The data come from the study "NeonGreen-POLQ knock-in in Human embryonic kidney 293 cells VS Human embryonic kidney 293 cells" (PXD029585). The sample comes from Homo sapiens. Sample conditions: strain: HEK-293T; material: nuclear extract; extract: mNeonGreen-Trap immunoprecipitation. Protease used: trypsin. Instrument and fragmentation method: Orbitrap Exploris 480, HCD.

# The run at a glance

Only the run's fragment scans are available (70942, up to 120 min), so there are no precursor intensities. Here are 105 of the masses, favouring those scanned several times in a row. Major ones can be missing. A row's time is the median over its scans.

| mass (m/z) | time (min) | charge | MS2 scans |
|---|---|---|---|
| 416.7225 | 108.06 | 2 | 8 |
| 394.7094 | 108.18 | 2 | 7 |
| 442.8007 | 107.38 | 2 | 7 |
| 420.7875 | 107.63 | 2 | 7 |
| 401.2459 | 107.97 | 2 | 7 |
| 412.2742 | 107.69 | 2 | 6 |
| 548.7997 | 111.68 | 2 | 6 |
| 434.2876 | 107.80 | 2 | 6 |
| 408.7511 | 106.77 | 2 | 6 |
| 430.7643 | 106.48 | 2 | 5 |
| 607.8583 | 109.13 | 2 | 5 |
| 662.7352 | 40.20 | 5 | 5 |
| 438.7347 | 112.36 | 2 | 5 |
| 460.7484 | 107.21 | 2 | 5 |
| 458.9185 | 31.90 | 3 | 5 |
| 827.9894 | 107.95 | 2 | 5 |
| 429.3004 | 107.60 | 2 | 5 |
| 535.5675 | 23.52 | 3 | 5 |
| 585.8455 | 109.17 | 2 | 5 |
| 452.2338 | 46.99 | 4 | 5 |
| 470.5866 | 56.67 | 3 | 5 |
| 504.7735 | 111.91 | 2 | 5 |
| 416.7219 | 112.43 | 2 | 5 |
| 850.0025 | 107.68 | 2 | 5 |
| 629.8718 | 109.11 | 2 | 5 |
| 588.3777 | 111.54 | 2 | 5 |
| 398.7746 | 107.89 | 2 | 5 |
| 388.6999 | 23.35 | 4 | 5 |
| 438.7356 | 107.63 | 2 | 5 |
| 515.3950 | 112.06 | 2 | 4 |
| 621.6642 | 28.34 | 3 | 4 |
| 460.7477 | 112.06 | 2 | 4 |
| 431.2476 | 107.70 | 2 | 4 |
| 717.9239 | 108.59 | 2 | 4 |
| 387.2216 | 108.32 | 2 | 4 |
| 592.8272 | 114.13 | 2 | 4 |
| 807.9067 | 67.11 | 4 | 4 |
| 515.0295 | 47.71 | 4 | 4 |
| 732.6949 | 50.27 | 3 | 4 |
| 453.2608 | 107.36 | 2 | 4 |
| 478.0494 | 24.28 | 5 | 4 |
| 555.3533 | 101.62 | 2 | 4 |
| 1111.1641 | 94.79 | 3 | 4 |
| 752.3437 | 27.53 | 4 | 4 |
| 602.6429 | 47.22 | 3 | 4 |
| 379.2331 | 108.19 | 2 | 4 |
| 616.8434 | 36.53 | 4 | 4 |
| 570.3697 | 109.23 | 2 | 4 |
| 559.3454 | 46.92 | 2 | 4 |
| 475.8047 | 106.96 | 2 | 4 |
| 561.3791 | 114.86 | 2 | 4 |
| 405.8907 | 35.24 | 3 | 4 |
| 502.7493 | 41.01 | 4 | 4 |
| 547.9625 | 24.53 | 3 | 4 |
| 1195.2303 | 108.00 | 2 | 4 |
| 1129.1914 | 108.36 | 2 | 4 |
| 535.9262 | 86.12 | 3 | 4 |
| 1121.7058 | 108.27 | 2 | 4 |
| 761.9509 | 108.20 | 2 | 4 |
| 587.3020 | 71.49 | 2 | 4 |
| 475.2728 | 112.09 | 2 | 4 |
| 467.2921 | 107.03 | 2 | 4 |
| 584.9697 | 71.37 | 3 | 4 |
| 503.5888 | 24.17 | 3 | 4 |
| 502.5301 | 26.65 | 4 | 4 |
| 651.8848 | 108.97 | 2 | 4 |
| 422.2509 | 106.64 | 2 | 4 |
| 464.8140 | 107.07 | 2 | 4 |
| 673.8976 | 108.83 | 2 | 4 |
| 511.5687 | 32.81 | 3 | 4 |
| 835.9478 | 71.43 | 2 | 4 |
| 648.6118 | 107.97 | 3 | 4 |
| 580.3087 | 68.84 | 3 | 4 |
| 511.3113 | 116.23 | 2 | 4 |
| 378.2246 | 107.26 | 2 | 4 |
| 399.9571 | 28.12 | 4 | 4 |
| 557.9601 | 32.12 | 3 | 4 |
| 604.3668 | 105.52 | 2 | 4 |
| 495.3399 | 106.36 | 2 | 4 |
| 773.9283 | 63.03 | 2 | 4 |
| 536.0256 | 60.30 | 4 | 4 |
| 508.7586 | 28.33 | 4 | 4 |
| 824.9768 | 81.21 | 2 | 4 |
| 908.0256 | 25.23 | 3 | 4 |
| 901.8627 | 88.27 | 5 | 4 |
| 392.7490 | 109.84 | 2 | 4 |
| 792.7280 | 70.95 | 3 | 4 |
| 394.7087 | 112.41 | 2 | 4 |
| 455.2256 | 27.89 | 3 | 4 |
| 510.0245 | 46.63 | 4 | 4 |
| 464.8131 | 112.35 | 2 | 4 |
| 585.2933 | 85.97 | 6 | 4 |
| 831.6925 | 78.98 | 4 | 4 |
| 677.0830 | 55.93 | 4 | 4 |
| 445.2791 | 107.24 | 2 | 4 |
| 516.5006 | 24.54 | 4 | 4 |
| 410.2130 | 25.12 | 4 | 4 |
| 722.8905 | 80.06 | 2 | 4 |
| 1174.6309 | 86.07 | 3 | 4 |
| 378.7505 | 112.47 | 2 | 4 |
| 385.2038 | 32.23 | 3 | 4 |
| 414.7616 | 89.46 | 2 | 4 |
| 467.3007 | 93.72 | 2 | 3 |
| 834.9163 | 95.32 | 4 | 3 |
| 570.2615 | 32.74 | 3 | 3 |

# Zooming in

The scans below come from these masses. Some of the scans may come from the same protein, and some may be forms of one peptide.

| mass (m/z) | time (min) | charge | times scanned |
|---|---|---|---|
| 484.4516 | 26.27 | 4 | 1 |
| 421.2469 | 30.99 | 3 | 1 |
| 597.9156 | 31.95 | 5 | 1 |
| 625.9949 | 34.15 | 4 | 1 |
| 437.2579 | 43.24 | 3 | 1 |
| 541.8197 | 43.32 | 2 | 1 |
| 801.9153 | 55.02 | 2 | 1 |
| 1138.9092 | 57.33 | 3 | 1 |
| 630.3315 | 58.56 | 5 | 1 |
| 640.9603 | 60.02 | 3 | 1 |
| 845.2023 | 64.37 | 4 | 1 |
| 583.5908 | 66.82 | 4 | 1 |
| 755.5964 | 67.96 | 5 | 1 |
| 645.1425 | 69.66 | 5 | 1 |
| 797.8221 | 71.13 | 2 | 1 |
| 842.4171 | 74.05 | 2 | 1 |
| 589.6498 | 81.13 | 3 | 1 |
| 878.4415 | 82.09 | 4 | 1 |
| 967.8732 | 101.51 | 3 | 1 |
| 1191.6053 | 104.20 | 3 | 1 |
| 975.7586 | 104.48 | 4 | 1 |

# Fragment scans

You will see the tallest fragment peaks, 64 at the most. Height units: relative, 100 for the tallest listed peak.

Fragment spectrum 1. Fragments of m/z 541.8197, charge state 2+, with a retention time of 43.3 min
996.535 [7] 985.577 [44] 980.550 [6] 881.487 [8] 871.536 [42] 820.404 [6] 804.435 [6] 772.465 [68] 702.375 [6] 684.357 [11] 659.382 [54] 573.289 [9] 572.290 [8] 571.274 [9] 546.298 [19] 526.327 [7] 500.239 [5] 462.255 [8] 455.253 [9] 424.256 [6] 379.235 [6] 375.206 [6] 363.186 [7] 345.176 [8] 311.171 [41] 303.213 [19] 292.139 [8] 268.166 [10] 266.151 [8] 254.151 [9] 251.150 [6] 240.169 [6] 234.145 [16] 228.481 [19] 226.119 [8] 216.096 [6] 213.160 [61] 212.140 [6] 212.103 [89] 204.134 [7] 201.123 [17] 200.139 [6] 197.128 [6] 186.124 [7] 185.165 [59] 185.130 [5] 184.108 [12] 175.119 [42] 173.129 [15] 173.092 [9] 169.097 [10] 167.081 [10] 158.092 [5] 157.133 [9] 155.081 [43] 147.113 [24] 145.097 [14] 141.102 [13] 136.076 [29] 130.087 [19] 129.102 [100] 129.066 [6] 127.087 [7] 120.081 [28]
Proposed peptide: PNVIINEKR
Probability: 99%
Alternative assignments: -
Fragment matches: [(175.119, "y1 +R"), (303.213, "y2 +K"), (546.298, "y4 +NE"), (659.382, "y5 +I"), (772.465, "y6 +I"), (871.536, "y7 +V"), (985.577, "y8 +N"), (212.103, "b2 +PN"), (311.171, "b3 +V"), (424.256, "b4 +I"), (158.092, "y1-NH3"), (184.108, "a2")]

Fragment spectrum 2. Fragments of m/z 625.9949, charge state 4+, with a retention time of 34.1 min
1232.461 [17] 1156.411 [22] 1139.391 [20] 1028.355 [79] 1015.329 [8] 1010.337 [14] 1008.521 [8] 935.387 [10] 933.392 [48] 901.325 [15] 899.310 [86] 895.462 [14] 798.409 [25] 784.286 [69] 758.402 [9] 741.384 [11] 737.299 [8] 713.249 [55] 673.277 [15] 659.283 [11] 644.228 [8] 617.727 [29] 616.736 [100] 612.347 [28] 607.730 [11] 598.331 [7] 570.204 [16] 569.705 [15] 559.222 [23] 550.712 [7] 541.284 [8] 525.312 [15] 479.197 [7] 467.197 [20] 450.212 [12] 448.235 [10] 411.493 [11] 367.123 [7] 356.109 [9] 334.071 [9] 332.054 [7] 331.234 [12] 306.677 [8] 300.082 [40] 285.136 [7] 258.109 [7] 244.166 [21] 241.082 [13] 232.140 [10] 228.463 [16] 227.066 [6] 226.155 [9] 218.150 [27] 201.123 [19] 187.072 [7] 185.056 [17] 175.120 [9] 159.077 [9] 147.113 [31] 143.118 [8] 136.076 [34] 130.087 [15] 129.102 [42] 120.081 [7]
Proposed peptide: unknown

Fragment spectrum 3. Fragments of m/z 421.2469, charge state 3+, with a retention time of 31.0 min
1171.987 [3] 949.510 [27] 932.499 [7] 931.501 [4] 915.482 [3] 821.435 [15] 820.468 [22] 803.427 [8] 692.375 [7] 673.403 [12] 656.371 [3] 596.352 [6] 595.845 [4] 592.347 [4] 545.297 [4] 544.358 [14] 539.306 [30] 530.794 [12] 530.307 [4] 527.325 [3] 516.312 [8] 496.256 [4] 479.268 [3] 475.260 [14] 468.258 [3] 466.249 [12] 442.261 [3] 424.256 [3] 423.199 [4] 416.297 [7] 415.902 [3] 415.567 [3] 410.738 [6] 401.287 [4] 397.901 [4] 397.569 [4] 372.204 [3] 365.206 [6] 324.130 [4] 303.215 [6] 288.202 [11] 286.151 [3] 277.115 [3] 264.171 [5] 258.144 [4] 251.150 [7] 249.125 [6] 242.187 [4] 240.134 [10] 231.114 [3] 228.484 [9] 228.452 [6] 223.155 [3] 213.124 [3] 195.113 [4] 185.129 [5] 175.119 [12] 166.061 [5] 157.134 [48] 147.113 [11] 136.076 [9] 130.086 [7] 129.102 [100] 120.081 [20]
Proposed peptide: ALKEFEQLRK
Probability: 99%
Alternative assignments: -
Fragment matches: [(147.113, "y1 +K"), (303.215, "y2 +R"), (416.297, "y3 +L"), (544.358, "y4 +Q"), (673.403, "y5 +E"), (820.468, "y6 +F"), (410.738, "y6++"), (949.510, "y7 +E"), (475.260, "y7++"), (539.306, "y8++ +K"), (595.845, "y9++ +L"), (397.569, "y9+++"), (185.129, "b2 +AL"), (129.102, "y1-H2O"), (130.086, "y1-NH3"), (527.325, "y4-NH3"), (264.171, "y4-NH3++"), (656.371, "y5-NH3"), (931.501, "y7-H2O"), (466.249, "y7-H2O++"), (530.307, "y8-H2O++"), (530.794, "y8-NH3++"), (424.256, "b4-H2O"), (213.124, "b4-NH3++"), (157.134, "a2"), (415.567, "precursor-NH3+++"), (240.134, "KE-H2O internal"), (242.187, "LK internal"), (258.144, "KE internal"), (120.081, "Imm-F"), (397.901, "y9+++ isotope"), (415.902, "precursor-NH3+++ isotope")]

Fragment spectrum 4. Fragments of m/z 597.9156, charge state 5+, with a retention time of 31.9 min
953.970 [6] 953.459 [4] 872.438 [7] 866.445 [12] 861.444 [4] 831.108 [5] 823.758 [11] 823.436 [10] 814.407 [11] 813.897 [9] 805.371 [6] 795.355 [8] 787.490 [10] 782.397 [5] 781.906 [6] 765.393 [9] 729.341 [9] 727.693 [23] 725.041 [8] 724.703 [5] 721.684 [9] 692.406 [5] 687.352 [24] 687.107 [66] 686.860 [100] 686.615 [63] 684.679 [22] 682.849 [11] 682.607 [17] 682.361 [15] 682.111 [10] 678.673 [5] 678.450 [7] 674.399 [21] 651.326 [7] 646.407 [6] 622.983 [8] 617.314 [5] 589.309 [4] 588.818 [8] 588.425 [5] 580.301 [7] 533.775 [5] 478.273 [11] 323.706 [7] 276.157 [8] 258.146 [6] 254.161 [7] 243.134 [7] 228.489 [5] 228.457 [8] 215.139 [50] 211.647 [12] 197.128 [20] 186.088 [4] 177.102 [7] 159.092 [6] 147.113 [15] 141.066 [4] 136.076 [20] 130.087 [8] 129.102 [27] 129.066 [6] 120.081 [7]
Proposed peptide: ELPRPVLEGQQSERTPNNRPDAPKEK
Probability: 90%
Alternative assignments: -
Fragment matches: [(147.113, "y1 +K"), (276.157, "y2 +E"), (580.301, "y15+++"), (622.983, "y16+++ +Q"), (684.679, "y18+++ +GQ"), (727.693, "y19+++ +E"), (765.393, "y20+++ +L"), (243.134, "b2 +EL"), (692.406, "b6"), (861.444, "b23+++"), (129.102, "y1-H2O"), (130.087, "y1-NH3"), (258.146, "y2-H2O"), (478.273, "b4-H2O"), (674.399, "b6-H2O"), (787.490, "b7-H2O"), (215.139, "a2")]

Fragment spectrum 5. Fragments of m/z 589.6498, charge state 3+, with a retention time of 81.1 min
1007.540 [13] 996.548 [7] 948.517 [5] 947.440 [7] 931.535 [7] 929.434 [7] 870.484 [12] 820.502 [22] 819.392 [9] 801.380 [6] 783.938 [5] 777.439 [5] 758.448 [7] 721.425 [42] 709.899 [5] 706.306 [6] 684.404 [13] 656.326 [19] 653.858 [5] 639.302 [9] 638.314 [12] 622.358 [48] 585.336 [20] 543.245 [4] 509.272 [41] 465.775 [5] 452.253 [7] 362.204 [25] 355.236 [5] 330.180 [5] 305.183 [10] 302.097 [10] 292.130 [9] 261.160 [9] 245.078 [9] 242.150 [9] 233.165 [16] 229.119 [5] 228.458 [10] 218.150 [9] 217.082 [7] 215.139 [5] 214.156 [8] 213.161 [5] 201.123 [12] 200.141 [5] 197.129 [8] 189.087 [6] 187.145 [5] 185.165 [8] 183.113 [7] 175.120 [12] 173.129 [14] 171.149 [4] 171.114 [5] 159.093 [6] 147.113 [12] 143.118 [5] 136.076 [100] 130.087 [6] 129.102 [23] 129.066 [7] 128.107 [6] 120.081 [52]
Proposed peptide: no reliable match

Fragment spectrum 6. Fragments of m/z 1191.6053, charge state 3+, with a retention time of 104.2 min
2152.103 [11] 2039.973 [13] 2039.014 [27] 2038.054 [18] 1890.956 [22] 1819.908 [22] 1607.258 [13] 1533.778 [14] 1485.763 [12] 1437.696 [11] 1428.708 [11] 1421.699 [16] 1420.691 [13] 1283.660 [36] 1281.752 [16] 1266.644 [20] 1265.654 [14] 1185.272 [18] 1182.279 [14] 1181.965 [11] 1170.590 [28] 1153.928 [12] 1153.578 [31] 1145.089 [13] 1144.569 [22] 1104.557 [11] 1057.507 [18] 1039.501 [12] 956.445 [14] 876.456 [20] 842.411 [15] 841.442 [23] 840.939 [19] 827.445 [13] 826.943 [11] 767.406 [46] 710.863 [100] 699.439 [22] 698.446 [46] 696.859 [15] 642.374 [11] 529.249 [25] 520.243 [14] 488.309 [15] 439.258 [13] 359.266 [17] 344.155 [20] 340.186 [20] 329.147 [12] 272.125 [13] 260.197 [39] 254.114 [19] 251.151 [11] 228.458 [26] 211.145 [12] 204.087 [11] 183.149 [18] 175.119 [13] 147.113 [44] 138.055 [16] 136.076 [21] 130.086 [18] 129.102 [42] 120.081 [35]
Proposed peptide: [Acetyl]-ATGGQQKENTLLHLFAGGCGGTVGAIFTCPLEVIK
Probability: 90%
Alternative assignments: -
Fragment matches: [(147.113, "y1 +K"), (260.197, "y2 +I"), (359.266, "y3 +V"), (488.309, "y4 +E"), (698.446, "y6 +PL"), (1153.928, "y34+++"), (272.125, "b3 +[Acetyl]-ATG"), (329.147, "b4 +G"), (956.445, "b9"), (529.249, "b10++ +T"), (1283.660, "b12 +LL"), (710.863, "b13++ +H"), (767.406, "b14++ +L"), (840.939, "b15++ +F"), (876.456, "b16++ +A"), (129.102, "y1-H2O"), (130.086, "y1-NH3"), (254.114, "b3-H2O"), (520.243, "b10-H2O++"), (1265.654, "b12-H2O"), (1266.644, "b12-NH3"), (183.149, "PL-CO internal"), (211.145, "PL internal"), (251.151, "LH internal"), (340.186, "PLE internal"), (344.155, "TGGQ internal"), (439.258, "PLEV internal"), (120.081, "Imm-F"), (841.442, "b15++ isotope")]

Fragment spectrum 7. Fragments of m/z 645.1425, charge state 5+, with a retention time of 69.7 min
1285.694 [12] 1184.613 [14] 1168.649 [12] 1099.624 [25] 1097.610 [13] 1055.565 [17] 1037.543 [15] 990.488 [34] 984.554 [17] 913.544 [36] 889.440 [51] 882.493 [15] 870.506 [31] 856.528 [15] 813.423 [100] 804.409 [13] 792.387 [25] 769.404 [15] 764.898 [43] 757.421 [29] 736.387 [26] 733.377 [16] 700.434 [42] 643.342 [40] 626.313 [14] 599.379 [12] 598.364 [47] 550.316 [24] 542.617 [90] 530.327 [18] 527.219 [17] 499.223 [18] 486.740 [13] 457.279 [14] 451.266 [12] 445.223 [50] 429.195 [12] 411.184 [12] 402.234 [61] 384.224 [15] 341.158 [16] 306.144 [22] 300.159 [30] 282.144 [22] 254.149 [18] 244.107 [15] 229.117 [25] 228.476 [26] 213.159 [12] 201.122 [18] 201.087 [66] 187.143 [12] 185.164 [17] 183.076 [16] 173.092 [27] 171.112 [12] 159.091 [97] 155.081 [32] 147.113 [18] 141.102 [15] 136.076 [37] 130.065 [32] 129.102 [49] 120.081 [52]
Proposed peptide: EAVEASKPKDVDLTLPGWGEWGGVGLKPSAK
Probability: 90%
Alternative assignments: -
Fragment matches: [(147.113, "y1 +K"), (402.234, "y4 +PSA"), (530.327, "y5 +K"), (700.434, "y7 +GL"), (856.528, "y9 +GV"), (913.544, "y10 +G"), (457.279, "y10++"), (1099.624, "y11 +W"), (550.316, "y11++"), (1285.694, "y13 +GE"), (643.342, "y13++"), (736.387, "y14++ +W"), (764.898, "y15++ +G"), (813.423, "y16++ +P"), (542.617, "y16+++"), (201.087, "b2 +EA"), (300.159, "b3 +V"), (429.195, "b4 +E"), (129.102, "y1-H2O"), (201.122, "y2-NH3"), (384.224, "y4-H2O"), (183.076, "b2-H2O"), (282.144, "b3-H2O"), (411.184, "b4-H2O"), (626.313, "b12-H2O++"), (733.377, "b14-H2O++"), (173.092, "a2"), (155.081, "PG internal"), (171.112, "AV internal"), (229.117, "VE internal"), (244.107, "GW internal"), (341.158, "PGW internal"), (159.091, "Imm-W")]

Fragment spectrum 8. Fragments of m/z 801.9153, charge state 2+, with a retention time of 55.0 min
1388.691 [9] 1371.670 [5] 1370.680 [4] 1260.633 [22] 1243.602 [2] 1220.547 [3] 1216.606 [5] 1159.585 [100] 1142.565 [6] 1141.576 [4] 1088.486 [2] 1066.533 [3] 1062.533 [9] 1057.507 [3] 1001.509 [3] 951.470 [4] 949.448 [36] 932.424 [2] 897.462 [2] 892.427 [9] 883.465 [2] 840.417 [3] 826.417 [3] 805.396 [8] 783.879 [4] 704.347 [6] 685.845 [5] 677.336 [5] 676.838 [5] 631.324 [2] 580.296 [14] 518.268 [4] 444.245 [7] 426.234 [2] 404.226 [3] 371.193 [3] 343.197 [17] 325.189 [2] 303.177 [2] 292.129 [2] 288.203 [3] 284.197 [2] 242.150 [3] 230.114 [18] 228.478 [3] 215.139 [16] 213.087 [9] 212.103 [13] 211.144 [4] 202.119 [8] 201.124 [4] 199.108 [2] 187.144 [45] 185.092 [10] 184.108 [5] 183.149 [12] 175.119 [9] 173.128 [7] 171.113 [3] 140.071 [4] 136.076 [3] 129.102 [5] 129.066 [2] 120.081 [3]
Proposed peptide: TIQTPIGSTWNTQR
Probability: 99%
Alternative assignments: -
Fragment matches: [(175.119, "y1 +R"), (303.177, "y2 +Q"), (404.226, "y3 +T"), (518.268, "y4 +N"), (704.347, "y5 +W"), (805.396, "y6 +T"), (892.427, "y7 +S"), (949.448, "y8 +G"), (1062.533, "y9 +I"), (1159.585, "y10 +P"), (580.296, "y10++"), (1260.633, "y11 +T"), (1388.691, "y12 +Q"), (215.139, "b2 +TI"), (343.197, "b3 +Q"), (444.245, "b4 +T"), (932.424, "y8-NH3"), (1141.576, "y10-H2O"), (1142.565, "y10-NH3"), (1243.602, "y11-NH3"), (1370.680, "y12-H2O"), (1371.670, "y12-NH3"), (685.845, "y12-H2O++"), (325.189, "b3-H2O"), (426.234, "b4-H2O"), (187.144, "a2"), (171.113, "IG internal"), (183.149, "PI-CO internal"), (199.108, "TP internal"), (202.119, "QT-CO internal"), (211.144, "PI internal"), (212.103, "QT-H2O internal"), (230.114, "QT internal"), (242.150, "IQ internal")]

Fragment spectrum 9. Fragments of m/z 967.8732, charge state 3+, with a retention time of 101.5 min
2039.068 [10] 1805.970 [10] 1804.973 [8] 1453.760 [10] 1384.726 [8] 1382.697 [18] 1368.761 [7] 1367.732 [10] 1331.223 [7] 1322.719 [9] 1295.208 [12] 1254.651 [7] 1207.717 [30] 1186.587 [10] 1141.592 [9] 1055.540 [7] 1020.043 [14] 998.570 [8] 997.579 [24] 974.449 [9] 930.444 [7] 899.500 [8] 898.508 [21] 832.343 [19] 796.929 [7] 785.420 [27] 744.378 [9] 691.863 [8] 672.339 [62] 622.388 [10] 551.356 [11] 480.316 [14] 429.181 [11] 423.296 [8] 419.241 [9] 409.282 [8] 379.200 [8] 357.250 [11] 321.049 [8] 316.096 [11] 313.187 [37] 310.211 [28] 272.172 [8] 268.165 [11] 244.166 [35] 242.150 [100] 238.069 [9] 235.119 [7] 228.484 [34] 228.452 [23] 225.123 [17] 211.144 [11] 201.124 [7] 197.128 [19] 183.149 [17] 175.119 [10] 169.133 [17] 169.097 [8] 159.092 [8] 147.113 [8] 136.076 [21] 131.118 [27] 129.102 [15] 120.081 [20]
Proposed peptide: LQAPVLVAAPHSTFFDPIVLLPCDLPK
Probability: 99%
Alternative assignments: -
Fragment matches: [(147.113, "y1 +K"), (244.166, "y2 +P"), (357.250, "y3 +L"), (672.339, "y6 +PCD"), (785.420, "y7 +L"), (898.508, "y8 +L"), (997.579, "y9 +V"), (1207.717, "y11 +PI"), (1322.719, "y12 +D"), (1804.973, "y16"), (2039.068, "y18 +PH"), (1020.043, "y18++"), (1055.540, "y19++ +A"), (1295.208, "y24++"), (242.150, "b2 +LQ"), (313.187, "b3 +A"), (622.388, "b6 +PVL"), (129.102, "y1-H2O"), (225.123, "b2-NH3"), (169.097, "AP internal"), (169.133, "PV-CO internal"), (183.149, "PI-CO internal"), (197.128, "PV internal"), (211.144, "PI internal"), (235.119, "PH internal"), (268.165, "APV internal"), (310.211, "PVL internal"), (316.096, "PCD internal"), (409.282, "PVLV internal"), (423.296, "PIVL internal"), (429.181, "LPCD internal"), (480.316, "PVLVA internal"), (551.356, "PVLVAA internal"), (120.081, "Imm-F"), (1805.970, "y16 isotope")]

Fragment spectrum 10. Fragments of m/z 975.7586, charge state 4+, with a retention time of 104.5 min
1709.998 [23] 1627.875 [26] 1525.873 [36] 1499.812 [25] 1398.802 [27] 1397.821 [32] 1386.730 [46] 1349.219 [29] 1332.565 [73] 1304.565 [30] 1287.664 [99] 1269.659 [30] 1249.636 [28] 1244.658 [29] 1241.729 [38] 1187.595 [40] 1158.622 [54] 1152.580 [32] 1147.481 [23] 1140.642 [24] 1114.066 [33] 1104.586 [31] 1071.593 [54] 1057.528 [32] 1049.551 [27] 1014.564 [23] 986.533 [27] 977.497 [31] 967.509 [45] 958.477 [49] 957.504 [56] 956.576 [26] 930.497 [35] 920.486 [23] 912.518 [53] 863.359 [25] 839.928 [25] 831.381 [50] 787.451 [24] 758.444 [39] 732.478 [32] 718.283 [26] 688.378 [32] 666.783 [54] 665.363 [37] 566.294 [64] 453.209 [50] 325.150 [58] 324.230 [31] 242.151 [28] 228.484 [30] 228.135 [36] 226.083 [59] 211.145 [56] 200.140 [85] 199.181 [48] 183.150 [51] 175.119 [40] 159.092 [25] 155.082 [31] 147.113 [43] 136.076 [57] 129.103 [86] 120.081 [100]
Proposed peptide: RMDGGSGGLGSGDNAPTTEALFVALGAGVTALSHPLLYVK
Probability: 90%
Alternative assignments: -
Fragment matches: [(147.113, "y1 +K"), (1241.729, "y11"), (1397.821, "y13 +GV"), (1525.873, "y15 +GA"), (1709.998, "y17 +AL"), (831.381, "b9"), (1147.481, "b13"), (1332.565, "b15 +NA"), (666.783, "b15++"), (129.103, "y1-H2O"), (1304.565, "a15"), (228.135, "GGL internal"), (242.151, "ALG internal"), (324.230, "PLL internal"), (120.081, "Imm-F"), (136.076, "Imm-Y")]

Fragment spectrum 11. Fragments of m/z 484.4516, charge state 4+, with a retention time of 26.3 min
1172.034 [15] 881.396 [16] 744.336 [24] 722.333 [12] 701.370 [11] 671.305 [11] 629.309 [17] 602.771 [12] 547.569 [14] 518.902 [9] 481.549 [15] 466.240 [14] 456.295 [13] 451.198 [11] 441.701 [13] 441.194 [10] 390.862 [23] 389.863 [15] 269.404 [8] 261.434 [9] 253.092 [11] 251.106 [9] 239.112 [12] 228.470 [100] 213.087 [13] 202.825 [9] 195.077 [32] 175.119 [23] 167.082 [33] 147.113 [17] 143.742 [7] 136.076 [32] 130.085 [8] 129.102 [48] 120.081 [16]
Proposed peptide: EM[Oxidation]SETHHWHDYQYR
Probability: 99%
Alternative assignments: -
Fragment matches: [(175.119, "y1 +R"), (466.240, "y3 +QY"), (629.309, "y4 +Y"), (744.336, "y5 +D"), (881.396, "y6 +H"), (441.194, "y6++"), (602.771, "y8++ +HW"), (671.305, "y9++ +H"), (481.549, "y10+++ +T"), (213.087, "b2-CH4SO"), (136.076, "Imm-Y")]

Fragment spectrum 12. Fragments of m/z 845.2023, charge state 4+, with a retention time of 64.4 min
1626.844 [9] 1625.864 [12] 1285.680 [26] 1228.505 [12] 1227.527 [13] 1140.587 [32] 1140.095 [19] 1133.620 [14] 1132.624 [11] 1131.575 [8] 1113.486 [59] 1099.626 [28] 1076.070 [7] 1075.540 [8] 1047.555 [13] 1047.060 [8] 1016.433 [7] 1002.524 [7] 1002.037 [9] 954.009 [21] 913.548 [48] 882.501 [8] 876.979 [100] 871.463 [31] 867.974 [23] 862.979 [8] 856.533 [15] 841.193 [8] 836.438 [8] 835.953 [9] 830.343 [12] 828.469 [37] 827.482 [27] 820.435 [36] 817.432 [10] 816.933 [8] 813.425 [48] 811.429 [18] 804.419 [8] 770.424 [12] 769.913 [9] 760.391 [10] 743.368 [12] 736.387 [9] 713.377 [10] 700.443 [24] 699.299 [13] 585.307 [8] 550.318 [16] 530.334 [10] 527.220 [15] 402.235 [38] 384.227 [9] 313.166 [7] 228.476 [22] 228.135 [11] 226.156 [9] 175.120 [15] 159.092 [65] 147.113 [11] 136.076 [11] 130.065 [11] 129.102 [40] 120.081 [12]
Relative to scan 7, the neutral mass is about 156.10 Da heavier. Recurring here: scan 7's y7, y9, y10, y11, y11++, y13, y14++ and y16++. Moved by the same mass: scan 7's b4 to 585.307 (b5 here).
Proposed peptide: REAVEASKPKDVDLTLPGWGEWGGVGLKPSAK
Probability: 99%
Alternative assignments: -
Fragment matches: [(147.113, "y1 +K"), (402.235, "y4 +PSA"), (530.334, "y5 +K"), (700.443, "y7 +GL"), (856.533, "y9 +GV"), (913.548, "y10 +G"), (1099.626, "y11 +W"), (550.318, "y11++"), (1285.680, "y13 +GE"), (736.387, "y14++ +W"), (1625.864, "y16 +PG"), (813.425, "y16++"), (836.438, "y24+++"), (585.307, "b5"), (743.368, "b7 +AS"), (871.463, "b8 +K"), (713.377, "b13++"), (769.913, "b14++ +L"), (820.435, "b15++ +T"), (876.979, "b16++ +L"), (954.009, "b18++ +PG"), (1047.060, "b19++ +W"), (1140.095, "b21++ +GE"), (760.391, "b21+++"), (129.102, "y1-H2O"), (384.227, "y4-H2O"), (804.419, "y16-H2O++"), (811.429, "b15-H2O++"), (867.974, "b16-H2O++"), (1131.575, "b21-NH3++"), (226.156, "KP internal"), (159.092, "Imm-W"), (1047.555, "b19++ isotope"), (1140.587, "b21++ isotope")]

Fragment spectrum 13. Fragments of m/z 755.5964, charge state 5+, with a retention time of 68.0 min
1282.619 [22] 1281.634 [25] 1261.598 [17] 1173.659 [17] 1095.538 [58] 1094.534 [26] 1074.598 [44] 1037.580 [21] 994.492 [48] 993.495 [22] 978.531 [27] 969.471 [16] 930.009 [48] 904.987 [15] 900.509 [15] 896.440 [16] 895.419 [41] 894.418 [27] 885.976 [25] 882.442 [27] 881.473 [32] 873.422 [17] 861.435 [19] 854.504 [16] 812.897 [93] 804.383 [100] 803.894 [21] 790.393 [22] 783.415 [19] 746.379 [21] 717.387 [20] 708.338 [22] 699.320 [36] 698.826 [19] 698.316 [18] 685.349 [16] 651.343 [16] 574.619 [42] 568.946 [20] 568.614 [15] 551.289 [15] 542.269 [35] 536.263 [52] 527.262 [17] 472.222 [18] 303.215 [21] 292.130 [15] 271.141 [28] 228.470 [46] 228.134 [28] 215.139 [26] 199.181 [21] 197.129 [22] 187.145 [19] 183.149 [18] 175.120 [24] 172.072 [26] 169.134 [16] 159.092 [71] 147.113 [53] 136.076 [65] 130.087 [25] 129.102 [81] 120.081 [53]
Proposed peptide: QYISSHNSVFNHPLPPPPPVTYQVGYGHLSTLVK
Probability: 90%
Alternative assignments: -
Fragment matches: [(147.113, "y1 +K"), (854.504, "y8"), (1074.598, "y10 +GY"), (1173.659, "y11 +V"), (783.415, "y14++ +TYQ"), (881.473, "y16++ +PV"), (930.009, "y17++ +P"), (978.531, "y18++ +P"), (717.387, "y20+++ +PP"), (292.130, "b2 +QY"), (472.222, "b12+++"), (812.897, "b14++ +PL"), (542.269, "b14+++"), (861.435, "b15++ +P"), (574.619, "b15+++"), (129.102, "y1-H2O"), (130.087, "y1-NH3"), (698.316, "b6-H2O"), (699.320, "b6-NH3"), (698.826, "b12-H2O++"), (803.894, "b14-H2O++"), (804.383, "b14-NH3++"), (169.134, "PV-CO internal"), (187.145, "TL-CO internal"), (197.129, "PV internal"), (215.139, "TL internal"), (228.134, "QV internal"), (120.081, "Imm-F"), (136.076, "Imm-Y")]

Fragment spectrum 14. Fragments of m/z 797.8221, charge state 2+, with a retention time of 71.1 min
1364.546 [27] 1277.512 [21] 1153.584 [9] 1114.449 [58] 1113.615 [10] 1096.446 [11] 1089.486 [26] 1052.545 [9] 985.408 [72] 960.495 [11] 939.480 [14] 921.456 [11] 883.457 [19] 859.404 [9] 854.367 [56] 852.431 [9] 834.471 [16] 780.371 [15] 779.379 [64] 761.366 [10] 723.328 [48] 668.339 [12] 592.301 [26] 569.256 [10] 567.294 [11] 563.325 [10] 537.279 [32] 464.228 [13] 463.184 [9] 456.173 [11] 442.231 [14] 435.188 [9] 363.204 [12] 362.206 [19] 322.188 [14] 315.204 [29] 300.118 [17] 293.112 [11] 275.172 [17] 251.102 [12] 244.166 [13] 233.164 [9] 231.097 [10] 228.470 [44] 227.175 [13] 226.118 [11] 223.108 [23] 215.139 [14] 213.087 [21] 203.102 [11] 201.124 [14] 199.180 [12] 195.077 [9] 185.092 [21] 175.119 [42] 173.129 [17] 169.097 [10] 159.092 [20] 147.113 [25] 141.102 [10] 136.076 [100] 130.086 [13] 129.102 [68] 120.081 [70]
Proposed peptide: ETSYEMMMQCVSR
Probability: 99%
Alternative assignments: -
Fragment matches: [(175.119, "y1 +R"), (464.228, "y4 +CVS"), (723.328, "y6 +MQ"), (854.367, "y7 +M"), (985.408, "y8 +M"), (1114.449, "y9 +E"), (1277.512, "y10 +Y"), (1364.546, "y11 +S"), (231.097, "b2 +ET"), (1096.446, "y9-H2O"), (213.087, "b2-H2O"), (300.118, "b3-H2O"), (463.184, "b4-H2O"), (203.102, "a2"), (136.076, "Imm-Y")]

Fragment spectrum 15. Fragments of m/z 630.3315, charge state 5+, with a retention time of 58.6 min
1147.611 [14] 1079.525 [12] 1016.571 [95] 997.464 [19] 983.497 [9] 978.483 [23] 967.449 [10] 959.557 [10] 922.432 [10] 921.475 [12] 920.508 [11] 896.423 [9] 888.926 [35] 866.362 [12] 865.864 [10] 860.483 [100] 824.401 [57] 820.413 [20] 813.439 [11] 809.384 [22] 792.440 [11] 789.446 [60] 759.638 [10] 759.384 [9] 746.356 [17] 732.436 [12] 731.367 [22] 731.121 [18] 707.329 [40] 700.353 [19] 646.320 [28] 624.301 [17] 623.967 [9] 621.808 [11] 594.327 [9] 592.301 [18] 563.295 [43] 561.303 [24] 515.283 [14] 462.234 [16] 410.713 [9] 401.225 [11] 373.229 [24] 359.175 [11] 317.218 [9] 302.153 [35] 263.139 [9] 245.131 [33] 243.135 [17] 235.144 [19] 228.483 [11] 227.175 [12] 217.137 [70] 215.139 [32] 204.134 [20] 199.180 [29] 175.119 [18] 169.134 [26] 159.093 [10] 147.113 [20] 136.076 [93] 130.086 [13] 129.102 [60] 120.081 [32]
Proposed peptide: ILANLDRETVQEKYQDGVYVLHPQYR
Probability: 60%
Alternative assignments: -
Fragment matches: [(175.119, "y1 +R"), (563.295, "y4 +PQY"), (700.353, "y5 +H"), (813.439, "y6 +L"), (227.175, "b2 +IL"), (199.180, "a2"), (136.076, "Imm-Y")]

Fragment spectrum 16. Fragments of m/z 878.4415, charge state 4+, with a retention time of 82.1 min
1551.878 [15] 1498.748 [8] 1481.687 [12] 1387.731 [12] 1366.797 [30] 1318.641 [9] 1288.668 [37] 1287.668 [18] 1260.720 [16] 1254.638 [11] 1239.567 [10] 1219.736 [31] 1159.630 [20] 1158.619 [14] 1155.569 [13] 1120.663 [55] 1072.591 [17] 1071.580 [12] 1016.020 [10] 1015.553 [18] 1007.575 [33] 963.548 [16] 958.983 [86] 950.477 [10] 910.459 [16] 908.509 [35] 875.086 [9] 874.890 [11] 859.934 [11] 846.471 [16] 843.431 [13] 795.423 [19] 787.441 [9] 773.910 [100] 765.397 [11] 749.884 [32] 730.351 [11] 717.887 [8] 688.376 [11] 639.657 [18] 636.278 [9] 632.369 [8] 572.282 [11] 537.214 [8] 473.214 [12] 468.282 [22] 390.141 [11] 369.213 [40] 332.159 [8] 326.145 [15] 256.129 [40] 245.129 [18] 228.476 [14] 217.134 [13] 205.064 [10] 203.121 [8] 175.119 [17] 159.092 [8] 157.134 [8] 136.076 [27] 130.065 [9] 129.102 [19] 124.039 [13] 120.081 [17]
Proposed peptide: LAQDDLHIMDSLELPTGDPQYLTELAHYRR
Probability: 90%
Alternative assignments: -
Fragment matches: [(175.119, "y1 +R"), (773.910, "y12++"), (859.934, "y14++ +GD"), (910.459, "y15++ +T"), (958.983, "y16++ +P"), (639.657, "y16+++"), (1239.567, "b11"), (1481.687, "b13 +LE"), (765.397, "y12-NH3++"), (950.477, "y16-NH3++"), (157.134, "a2"), (256.129, "PTG internal"), (369.213, "LPTG internal"), (136.076, "Imm-Y")]
Probable second peptide in the scan: GM[Oxidation]GGAFVLVLYDEIKK, 2+, precursor 878.47. Ions: b2 205.064, b5 390.141, b6 537.214, b7 636.278, y6 795.423, y7 908.509, y8 1007.575, y9 1120.663, y10 1219.736, y11 1366.797, y14 1551.878

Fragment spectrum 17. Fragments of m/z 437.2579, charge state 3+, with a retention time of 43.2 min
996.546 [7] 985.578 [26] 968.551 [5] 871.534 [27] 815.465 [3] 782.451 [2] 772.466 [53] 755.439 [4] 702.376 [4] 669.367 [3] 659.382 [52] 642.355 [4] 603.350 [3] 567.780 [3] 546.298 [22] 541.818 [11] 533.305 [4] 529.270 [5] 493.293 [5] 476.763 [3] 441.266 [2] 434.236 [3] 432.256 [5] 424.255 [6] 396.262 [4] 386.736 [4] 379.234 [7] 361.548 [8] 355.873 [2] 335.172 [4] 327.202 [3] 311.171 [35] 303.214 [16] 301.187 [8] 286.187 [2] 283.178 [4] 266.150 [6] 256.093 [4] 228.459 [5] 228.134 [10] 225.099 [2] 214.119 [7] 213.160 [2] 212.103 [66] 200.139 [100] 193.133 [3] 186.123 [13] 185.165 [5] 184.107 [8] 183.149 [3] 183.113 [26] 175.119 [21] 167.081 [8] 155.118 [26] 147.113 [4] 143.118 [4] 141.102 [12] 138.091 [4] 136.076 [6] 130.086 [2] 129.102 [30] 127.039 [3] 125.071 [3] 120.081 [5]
Against scan 1, the neutral mass is about 227.13 Da heavier. Shared peaks include that scan's y1, y2, y4, y5, y6, y7 and y8.
Proposed peptide: NLPNVIINEKR
Probability: 99%
Alternative assignments: -
Fragment matches: [(175.119, "y1 +R"), (303.214, "y2 +K"), (432.256, "y3 +E"), (546.298, "y4 +N"), (659.382, "y5 +I"), (772.466, "y6 +I"), (386.736, "y6++"), (871.534, "y7 +V"), (985.578, "y8 +N"), (493.293, "y8++"), (541.818, "y9++ +P"), (361.548, "y9+++"), (228.134, "b2 +NL"), (286.187, "y2-NH3"), (529.270, "y4-NH3"), (642.355, "y5-NH3"), (755.439, "y6-NH3"), (968.551, "y8-NH3"), (533.305, "y9-NH3++"), (200.139, "a2"), (184.107, "PN-CO internal"), (185.165, "VI-CO internal"), (186.123, "NV-CO internal"), (212.103, "PN internal"), (213.160, "VI internal"), (214.119, "NV internal"), (311.171, "PNV internal"), (327.202, "NVI internal"), (424.255, "LPNV internal")]

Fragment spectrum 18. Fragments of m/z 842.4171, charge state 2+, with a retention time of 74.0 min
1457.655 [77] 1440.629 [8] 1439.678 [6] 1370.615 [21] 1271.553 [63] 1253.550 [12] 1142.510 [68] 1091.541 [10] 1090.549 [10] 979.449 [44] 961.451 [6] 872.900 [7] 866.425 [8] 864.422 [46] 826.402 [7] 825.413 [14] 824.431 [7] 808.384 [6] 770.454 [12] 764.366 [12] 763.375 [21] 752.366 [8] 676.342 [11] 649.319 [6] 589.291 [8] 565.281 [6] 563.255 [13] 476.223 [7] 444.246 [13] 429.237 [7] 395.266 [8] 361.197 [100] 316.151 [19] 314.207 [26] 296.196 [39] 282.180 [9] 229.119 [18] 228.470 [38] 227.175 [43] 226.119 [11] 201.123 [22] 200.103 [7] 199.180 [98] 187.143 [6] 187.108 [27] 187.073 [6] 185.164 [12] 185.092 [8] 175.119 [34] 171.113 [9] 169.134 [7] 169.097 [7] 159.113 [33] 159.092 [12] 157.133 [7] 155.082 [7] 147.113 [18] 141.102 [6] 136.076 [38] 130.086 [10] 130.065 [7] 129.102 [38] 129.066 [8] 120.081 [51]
Proposed peptide: IISVEYDTSLSDWR
Probability: 99%
Alternative assignments: -
Fragment matches: [(175.119, "y1 +R"), (361.197, "y2 +W"), (476.223, "y3 +D"), (563.255, "y4 +S"), (676.342, "y5 +L"), (763.375, "y6 +S"), (864.422, "y7 +T"), (979.449, "y8 +D"), (1142.510, "y9 +Y"), (1271.553, "y10 +E"), (1370.615, "y11 +V"), (1457.655, "y12 +S"), (227.175, "b2 +II"), (314.207, "b3 +S"), (1253.550, "y10-H2O"), (1440.629, "y12-NH3"), (296.196, "b3-H2O"), (395.266, "b4-H2O"), (199.180, "a2"), (159.113, "SV-CO internal"), (169.097, "SV-H2O internal"), (187.108, "SV internal"), (201.123, "IS internal"), (229.119, "VE internal"), (316.151, "SVE internal"), (429.237, "ISVE internal"), (136.076, "Imm-Y"), (159.092, "Imm-W")]

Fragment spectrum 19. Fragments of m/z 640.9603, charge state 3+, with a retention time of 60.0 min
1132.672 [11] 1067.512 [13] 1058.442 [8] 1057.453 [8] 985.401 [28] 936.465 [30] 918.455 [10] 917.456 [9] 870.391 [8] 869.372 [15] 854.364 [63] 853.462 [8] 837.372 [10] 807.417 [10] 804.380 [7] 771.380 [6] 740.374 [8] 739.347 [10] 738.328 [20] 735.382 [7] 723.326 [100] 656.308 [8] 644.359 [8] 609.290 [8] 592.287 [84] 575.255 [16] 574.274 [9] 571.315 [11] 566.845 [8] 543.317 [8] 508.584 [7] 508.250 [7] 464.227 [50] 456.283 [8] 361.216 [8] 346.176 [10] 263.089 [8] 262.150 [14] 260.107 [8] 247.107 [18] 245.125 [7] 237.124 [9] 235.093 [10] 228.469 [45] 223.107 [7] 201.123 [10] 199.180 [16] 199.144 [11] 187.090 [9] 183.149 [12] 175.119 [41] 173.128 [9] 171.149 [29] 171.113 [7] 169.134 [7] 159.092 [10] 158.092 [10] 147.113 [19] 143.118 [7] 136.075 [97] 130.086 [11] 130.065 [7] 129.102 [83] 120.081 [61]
Compared with scan 14, this peptide measures about 326.23 Da heavier. The peaks in common include that scan's y1, y4, y6, y7 and y8.
Proposed peptide: VVKETSYEMMMQCVSR
Probability: 99%
Alternative assignments: -
Fragment matches: [(175.119, "y1 +R"), (262.150, "y2 +S"), (361.216, "y3 +V"), (464.227, "y4 +C"), (592.287, "y5 +Q"), (723.326, "y6 +M"), (854.364, "y7 +M"), (985.401, "y8 +M"), (199.144, "b2 +VV"), (456.283, "b4 +KE"), (644.359, "b6 +TS"), (807.417, "b7 +Y"), (936.465, "b8 +E"), (1067.512, "b9 +M"), (158.092, "y1-NH3"), (245.125, "y2-NH3"), (574.274, "y5-H2O"), (575.255, "y5-NH3"), (918.455, "b8-H2O"), (171.149, "a2"), (235.093, "MM-CO internal"), (260.107, "MQ internal"), (263.089, "MM internal"), (136.075, "Imm-Y")]

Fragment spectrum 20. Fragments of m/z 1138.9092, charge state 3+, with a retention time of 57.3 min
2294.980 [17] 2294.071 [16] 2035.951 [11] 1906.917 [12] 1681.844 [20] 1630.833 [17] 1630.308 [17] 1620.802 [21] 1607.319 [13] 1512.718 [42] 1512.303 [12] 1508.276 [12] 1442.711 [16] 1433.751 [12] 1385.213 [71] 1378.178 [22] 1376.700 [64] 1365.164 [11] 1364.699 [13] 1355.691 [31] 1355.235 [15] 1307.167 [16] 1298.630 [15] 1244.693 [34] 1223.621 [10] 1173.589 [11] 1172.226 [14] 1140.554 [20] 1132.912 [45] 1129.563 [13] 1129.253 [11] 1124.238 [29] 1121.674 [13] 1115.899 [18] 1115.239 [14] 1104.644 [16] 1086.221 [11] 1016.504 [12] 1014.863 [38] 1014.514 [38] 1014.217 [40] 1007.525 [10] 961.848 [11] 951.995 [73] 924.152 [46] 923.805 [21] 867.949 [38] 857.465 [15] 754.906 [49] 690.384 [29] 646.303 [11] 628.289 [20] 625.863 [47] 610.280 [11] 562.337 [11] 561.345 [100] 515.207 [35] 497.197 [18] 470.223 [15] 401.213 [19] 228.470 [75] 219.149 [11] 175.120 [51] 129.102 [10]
Proposed peptide: ASSEGTIPQVQREEPAPEEEEPLLLQRPER
Probability: 90%
Alternative assignments: -
Fragment matches: [(175.120, "y1 +R"), (401.213, "y3 +PE"), (1121.674, "y9"), (561.345, "y9++"), (625.863, "y10++ +E"), (690.384, "y11++ +E"), (754.906, "y12++ +E"), (867.949, "y14++ +PE"), (951.995, "y16++ +PA"), (1016.504, "y17++ +E"), (1385.213, "y23++"), (1086.221, "y28+++"), (646.303, "b7"), (1512.718, "b14"), (1906.917, "b18"), (2035.951, "b19 +E"), (2294.071, "b21 +EE"), (1620.802, "b29++"), (1104.644, "y9-NH3"), (1007.525, "y17-H2O++"), (1376.700, "y23-NH3++"), (515.207, "b6-H2O"), (628.289, "b7-H2O"), (1132.912, "precursor-H2O+++")]

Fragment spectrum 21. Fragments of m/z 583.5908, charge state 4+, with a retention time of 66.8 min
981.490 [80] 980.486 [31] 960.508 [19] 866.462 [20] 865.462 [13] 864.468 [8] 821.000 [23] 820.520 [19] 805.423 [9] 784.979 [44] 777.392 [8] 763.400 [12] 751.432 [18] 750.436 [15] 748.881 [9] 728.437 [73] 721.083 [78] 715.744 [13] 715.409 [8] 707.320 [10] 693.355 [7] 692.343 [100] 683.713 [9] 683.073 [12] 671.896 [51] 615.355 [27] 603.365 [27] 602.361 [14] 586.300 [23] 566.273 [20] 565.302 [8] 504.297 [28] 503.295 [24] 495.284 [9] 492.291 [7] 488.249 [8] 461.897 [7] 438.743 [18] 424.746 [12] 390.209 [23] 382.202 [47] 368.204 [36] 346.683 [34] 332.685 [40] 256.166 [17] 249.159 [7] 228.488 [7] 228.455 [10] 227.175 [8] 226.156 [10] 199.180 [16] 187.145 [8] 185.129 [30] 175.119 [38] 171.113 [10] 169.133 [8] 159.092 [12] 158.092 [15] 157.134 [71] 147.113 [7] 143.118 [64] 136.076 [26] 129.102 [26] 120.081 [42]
Proposed peptide: GLNGRGHALLILRPEELGFLR
Probability: 99%
Alternative assignments: -
Fragment matches: [(175.119, "y1 +R"), (492.291, "y4 +GFL"), (960.508, "y8"), (615.355, "y10++ +LR"), (671.896, "y11++ +I"), (728.437, "y12++ +L"), (784.979, "y13++ +L"), (683.073, "y18+++"), (721.083, "y19+++ +N"), (171.113, "b2 +GL"), (346.683, "b7++"), (763.400, "b8 +A"), (382.202, "b8++"), (438.743, "b9++ +L"), (495.284, "b10++ +L"), (158.092, "y1-NH3"), (143.118, "a2"), (120.081, "Imm-F")]

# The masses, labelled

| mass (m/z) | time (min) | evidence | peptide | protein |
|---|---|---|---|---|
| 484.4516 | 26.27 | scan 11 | EM[Oxidation]SETHHWHDYQYR | SERAC1 |
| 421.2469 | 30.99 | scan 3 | ALKEFEQLRK | UTP14A |
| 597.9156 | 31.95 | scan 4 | ELPRPVLEGQQSERTPNNRPDAPKEK | UTP14A (or a close relative) |
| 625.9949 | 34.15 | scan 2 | unknown | - |
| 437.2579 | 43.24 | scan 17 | NLPNVIINEKR | UTP14A |
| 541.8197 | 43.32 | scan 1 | PNVIINEKR | UTP14A |
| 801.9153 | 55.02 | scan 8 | TIQTPIGSTWNTQR | UTP14A (or a close relative) |
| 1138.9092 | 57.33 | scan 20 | ASSEGTIPQVQREEPAPEEEEPLLLQRPER | UTP14A |
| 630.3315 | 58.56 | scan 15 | ILANLDRETVQEKYQDGVYVLHPQYR (uncertain) | SERAC1, if the peptide is right |
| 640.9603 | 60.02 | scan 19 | VVKETSYEMMMQCVSR | MTCH1 |
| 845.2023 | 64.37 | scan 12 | REAVEASKPKDVDLTLPGWGEWGGVGLKPSAK | UTP14A (or a close relative) |
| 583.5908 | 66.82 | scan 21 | GLNGRGHALLILRPEELGFLR | DDX18 |
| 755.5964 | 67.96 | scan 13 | QYISSHNSVFNHPLPPPPPVTYQVGYGHLSTLVK | CCNT2 |
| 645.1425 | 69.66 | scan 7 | EAVEASKPKDVDLTLPGWGEWGGVGLKPSAK | UTP14A (or a close relative) |
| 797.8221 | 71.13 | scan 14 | ETSYEMMMQCVSR | MTCH1 |
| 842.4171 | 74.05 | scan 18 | IISVEYDTSLSDWR | SERAC1 |
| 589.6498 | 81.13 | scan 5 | unknown | - |
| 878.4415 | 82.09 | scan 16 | LAQDDLHIMDSLELPTGDPQYLTELAHYRR | MRPL4 |
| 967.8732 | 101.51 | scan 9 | LQAPVLVAAPHSTFFDPIVLLPCDLPK | LPCAT4 |
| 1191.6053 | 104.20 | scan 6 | [Acetyl]-ATGGQQKENTLLHLFAGGCGGTVGAIFTCPLEVIK | SLC25A33 |
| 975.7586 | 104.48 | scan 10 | RMDGGSGGLGSGDNAPTTEALFVALGAGVTALSHPLLYVK | MTCH1 |

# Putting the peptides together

- Scans 1, 3, 4, 7, 8, 12, 17 and 20: 8 peptides of U3 small nucleolar RNA-associated protein 14 homolog A (UTP14A, Q9BVJ6). These scans cover residues 264-273, 478-507, 527-552, 613-644, 663-673 and 698-711 of its 771 residues. 4 of the peptides could also come from a close relative.
- Scans 10, 14 and 19: 3 peptides of Mitochondrial carrier homolog 1 (MTCH1, Q9NZJ7). These scans cover residues 64-103 and 194-209 of its 389 residues.
- Scans 11 and 18: 2 peptides of Protein SERAC1 (SERAC1, Q96JX3). These scans cover residues 154-167 and 448-461 of its 654 residues. Scan 15 may belong here too.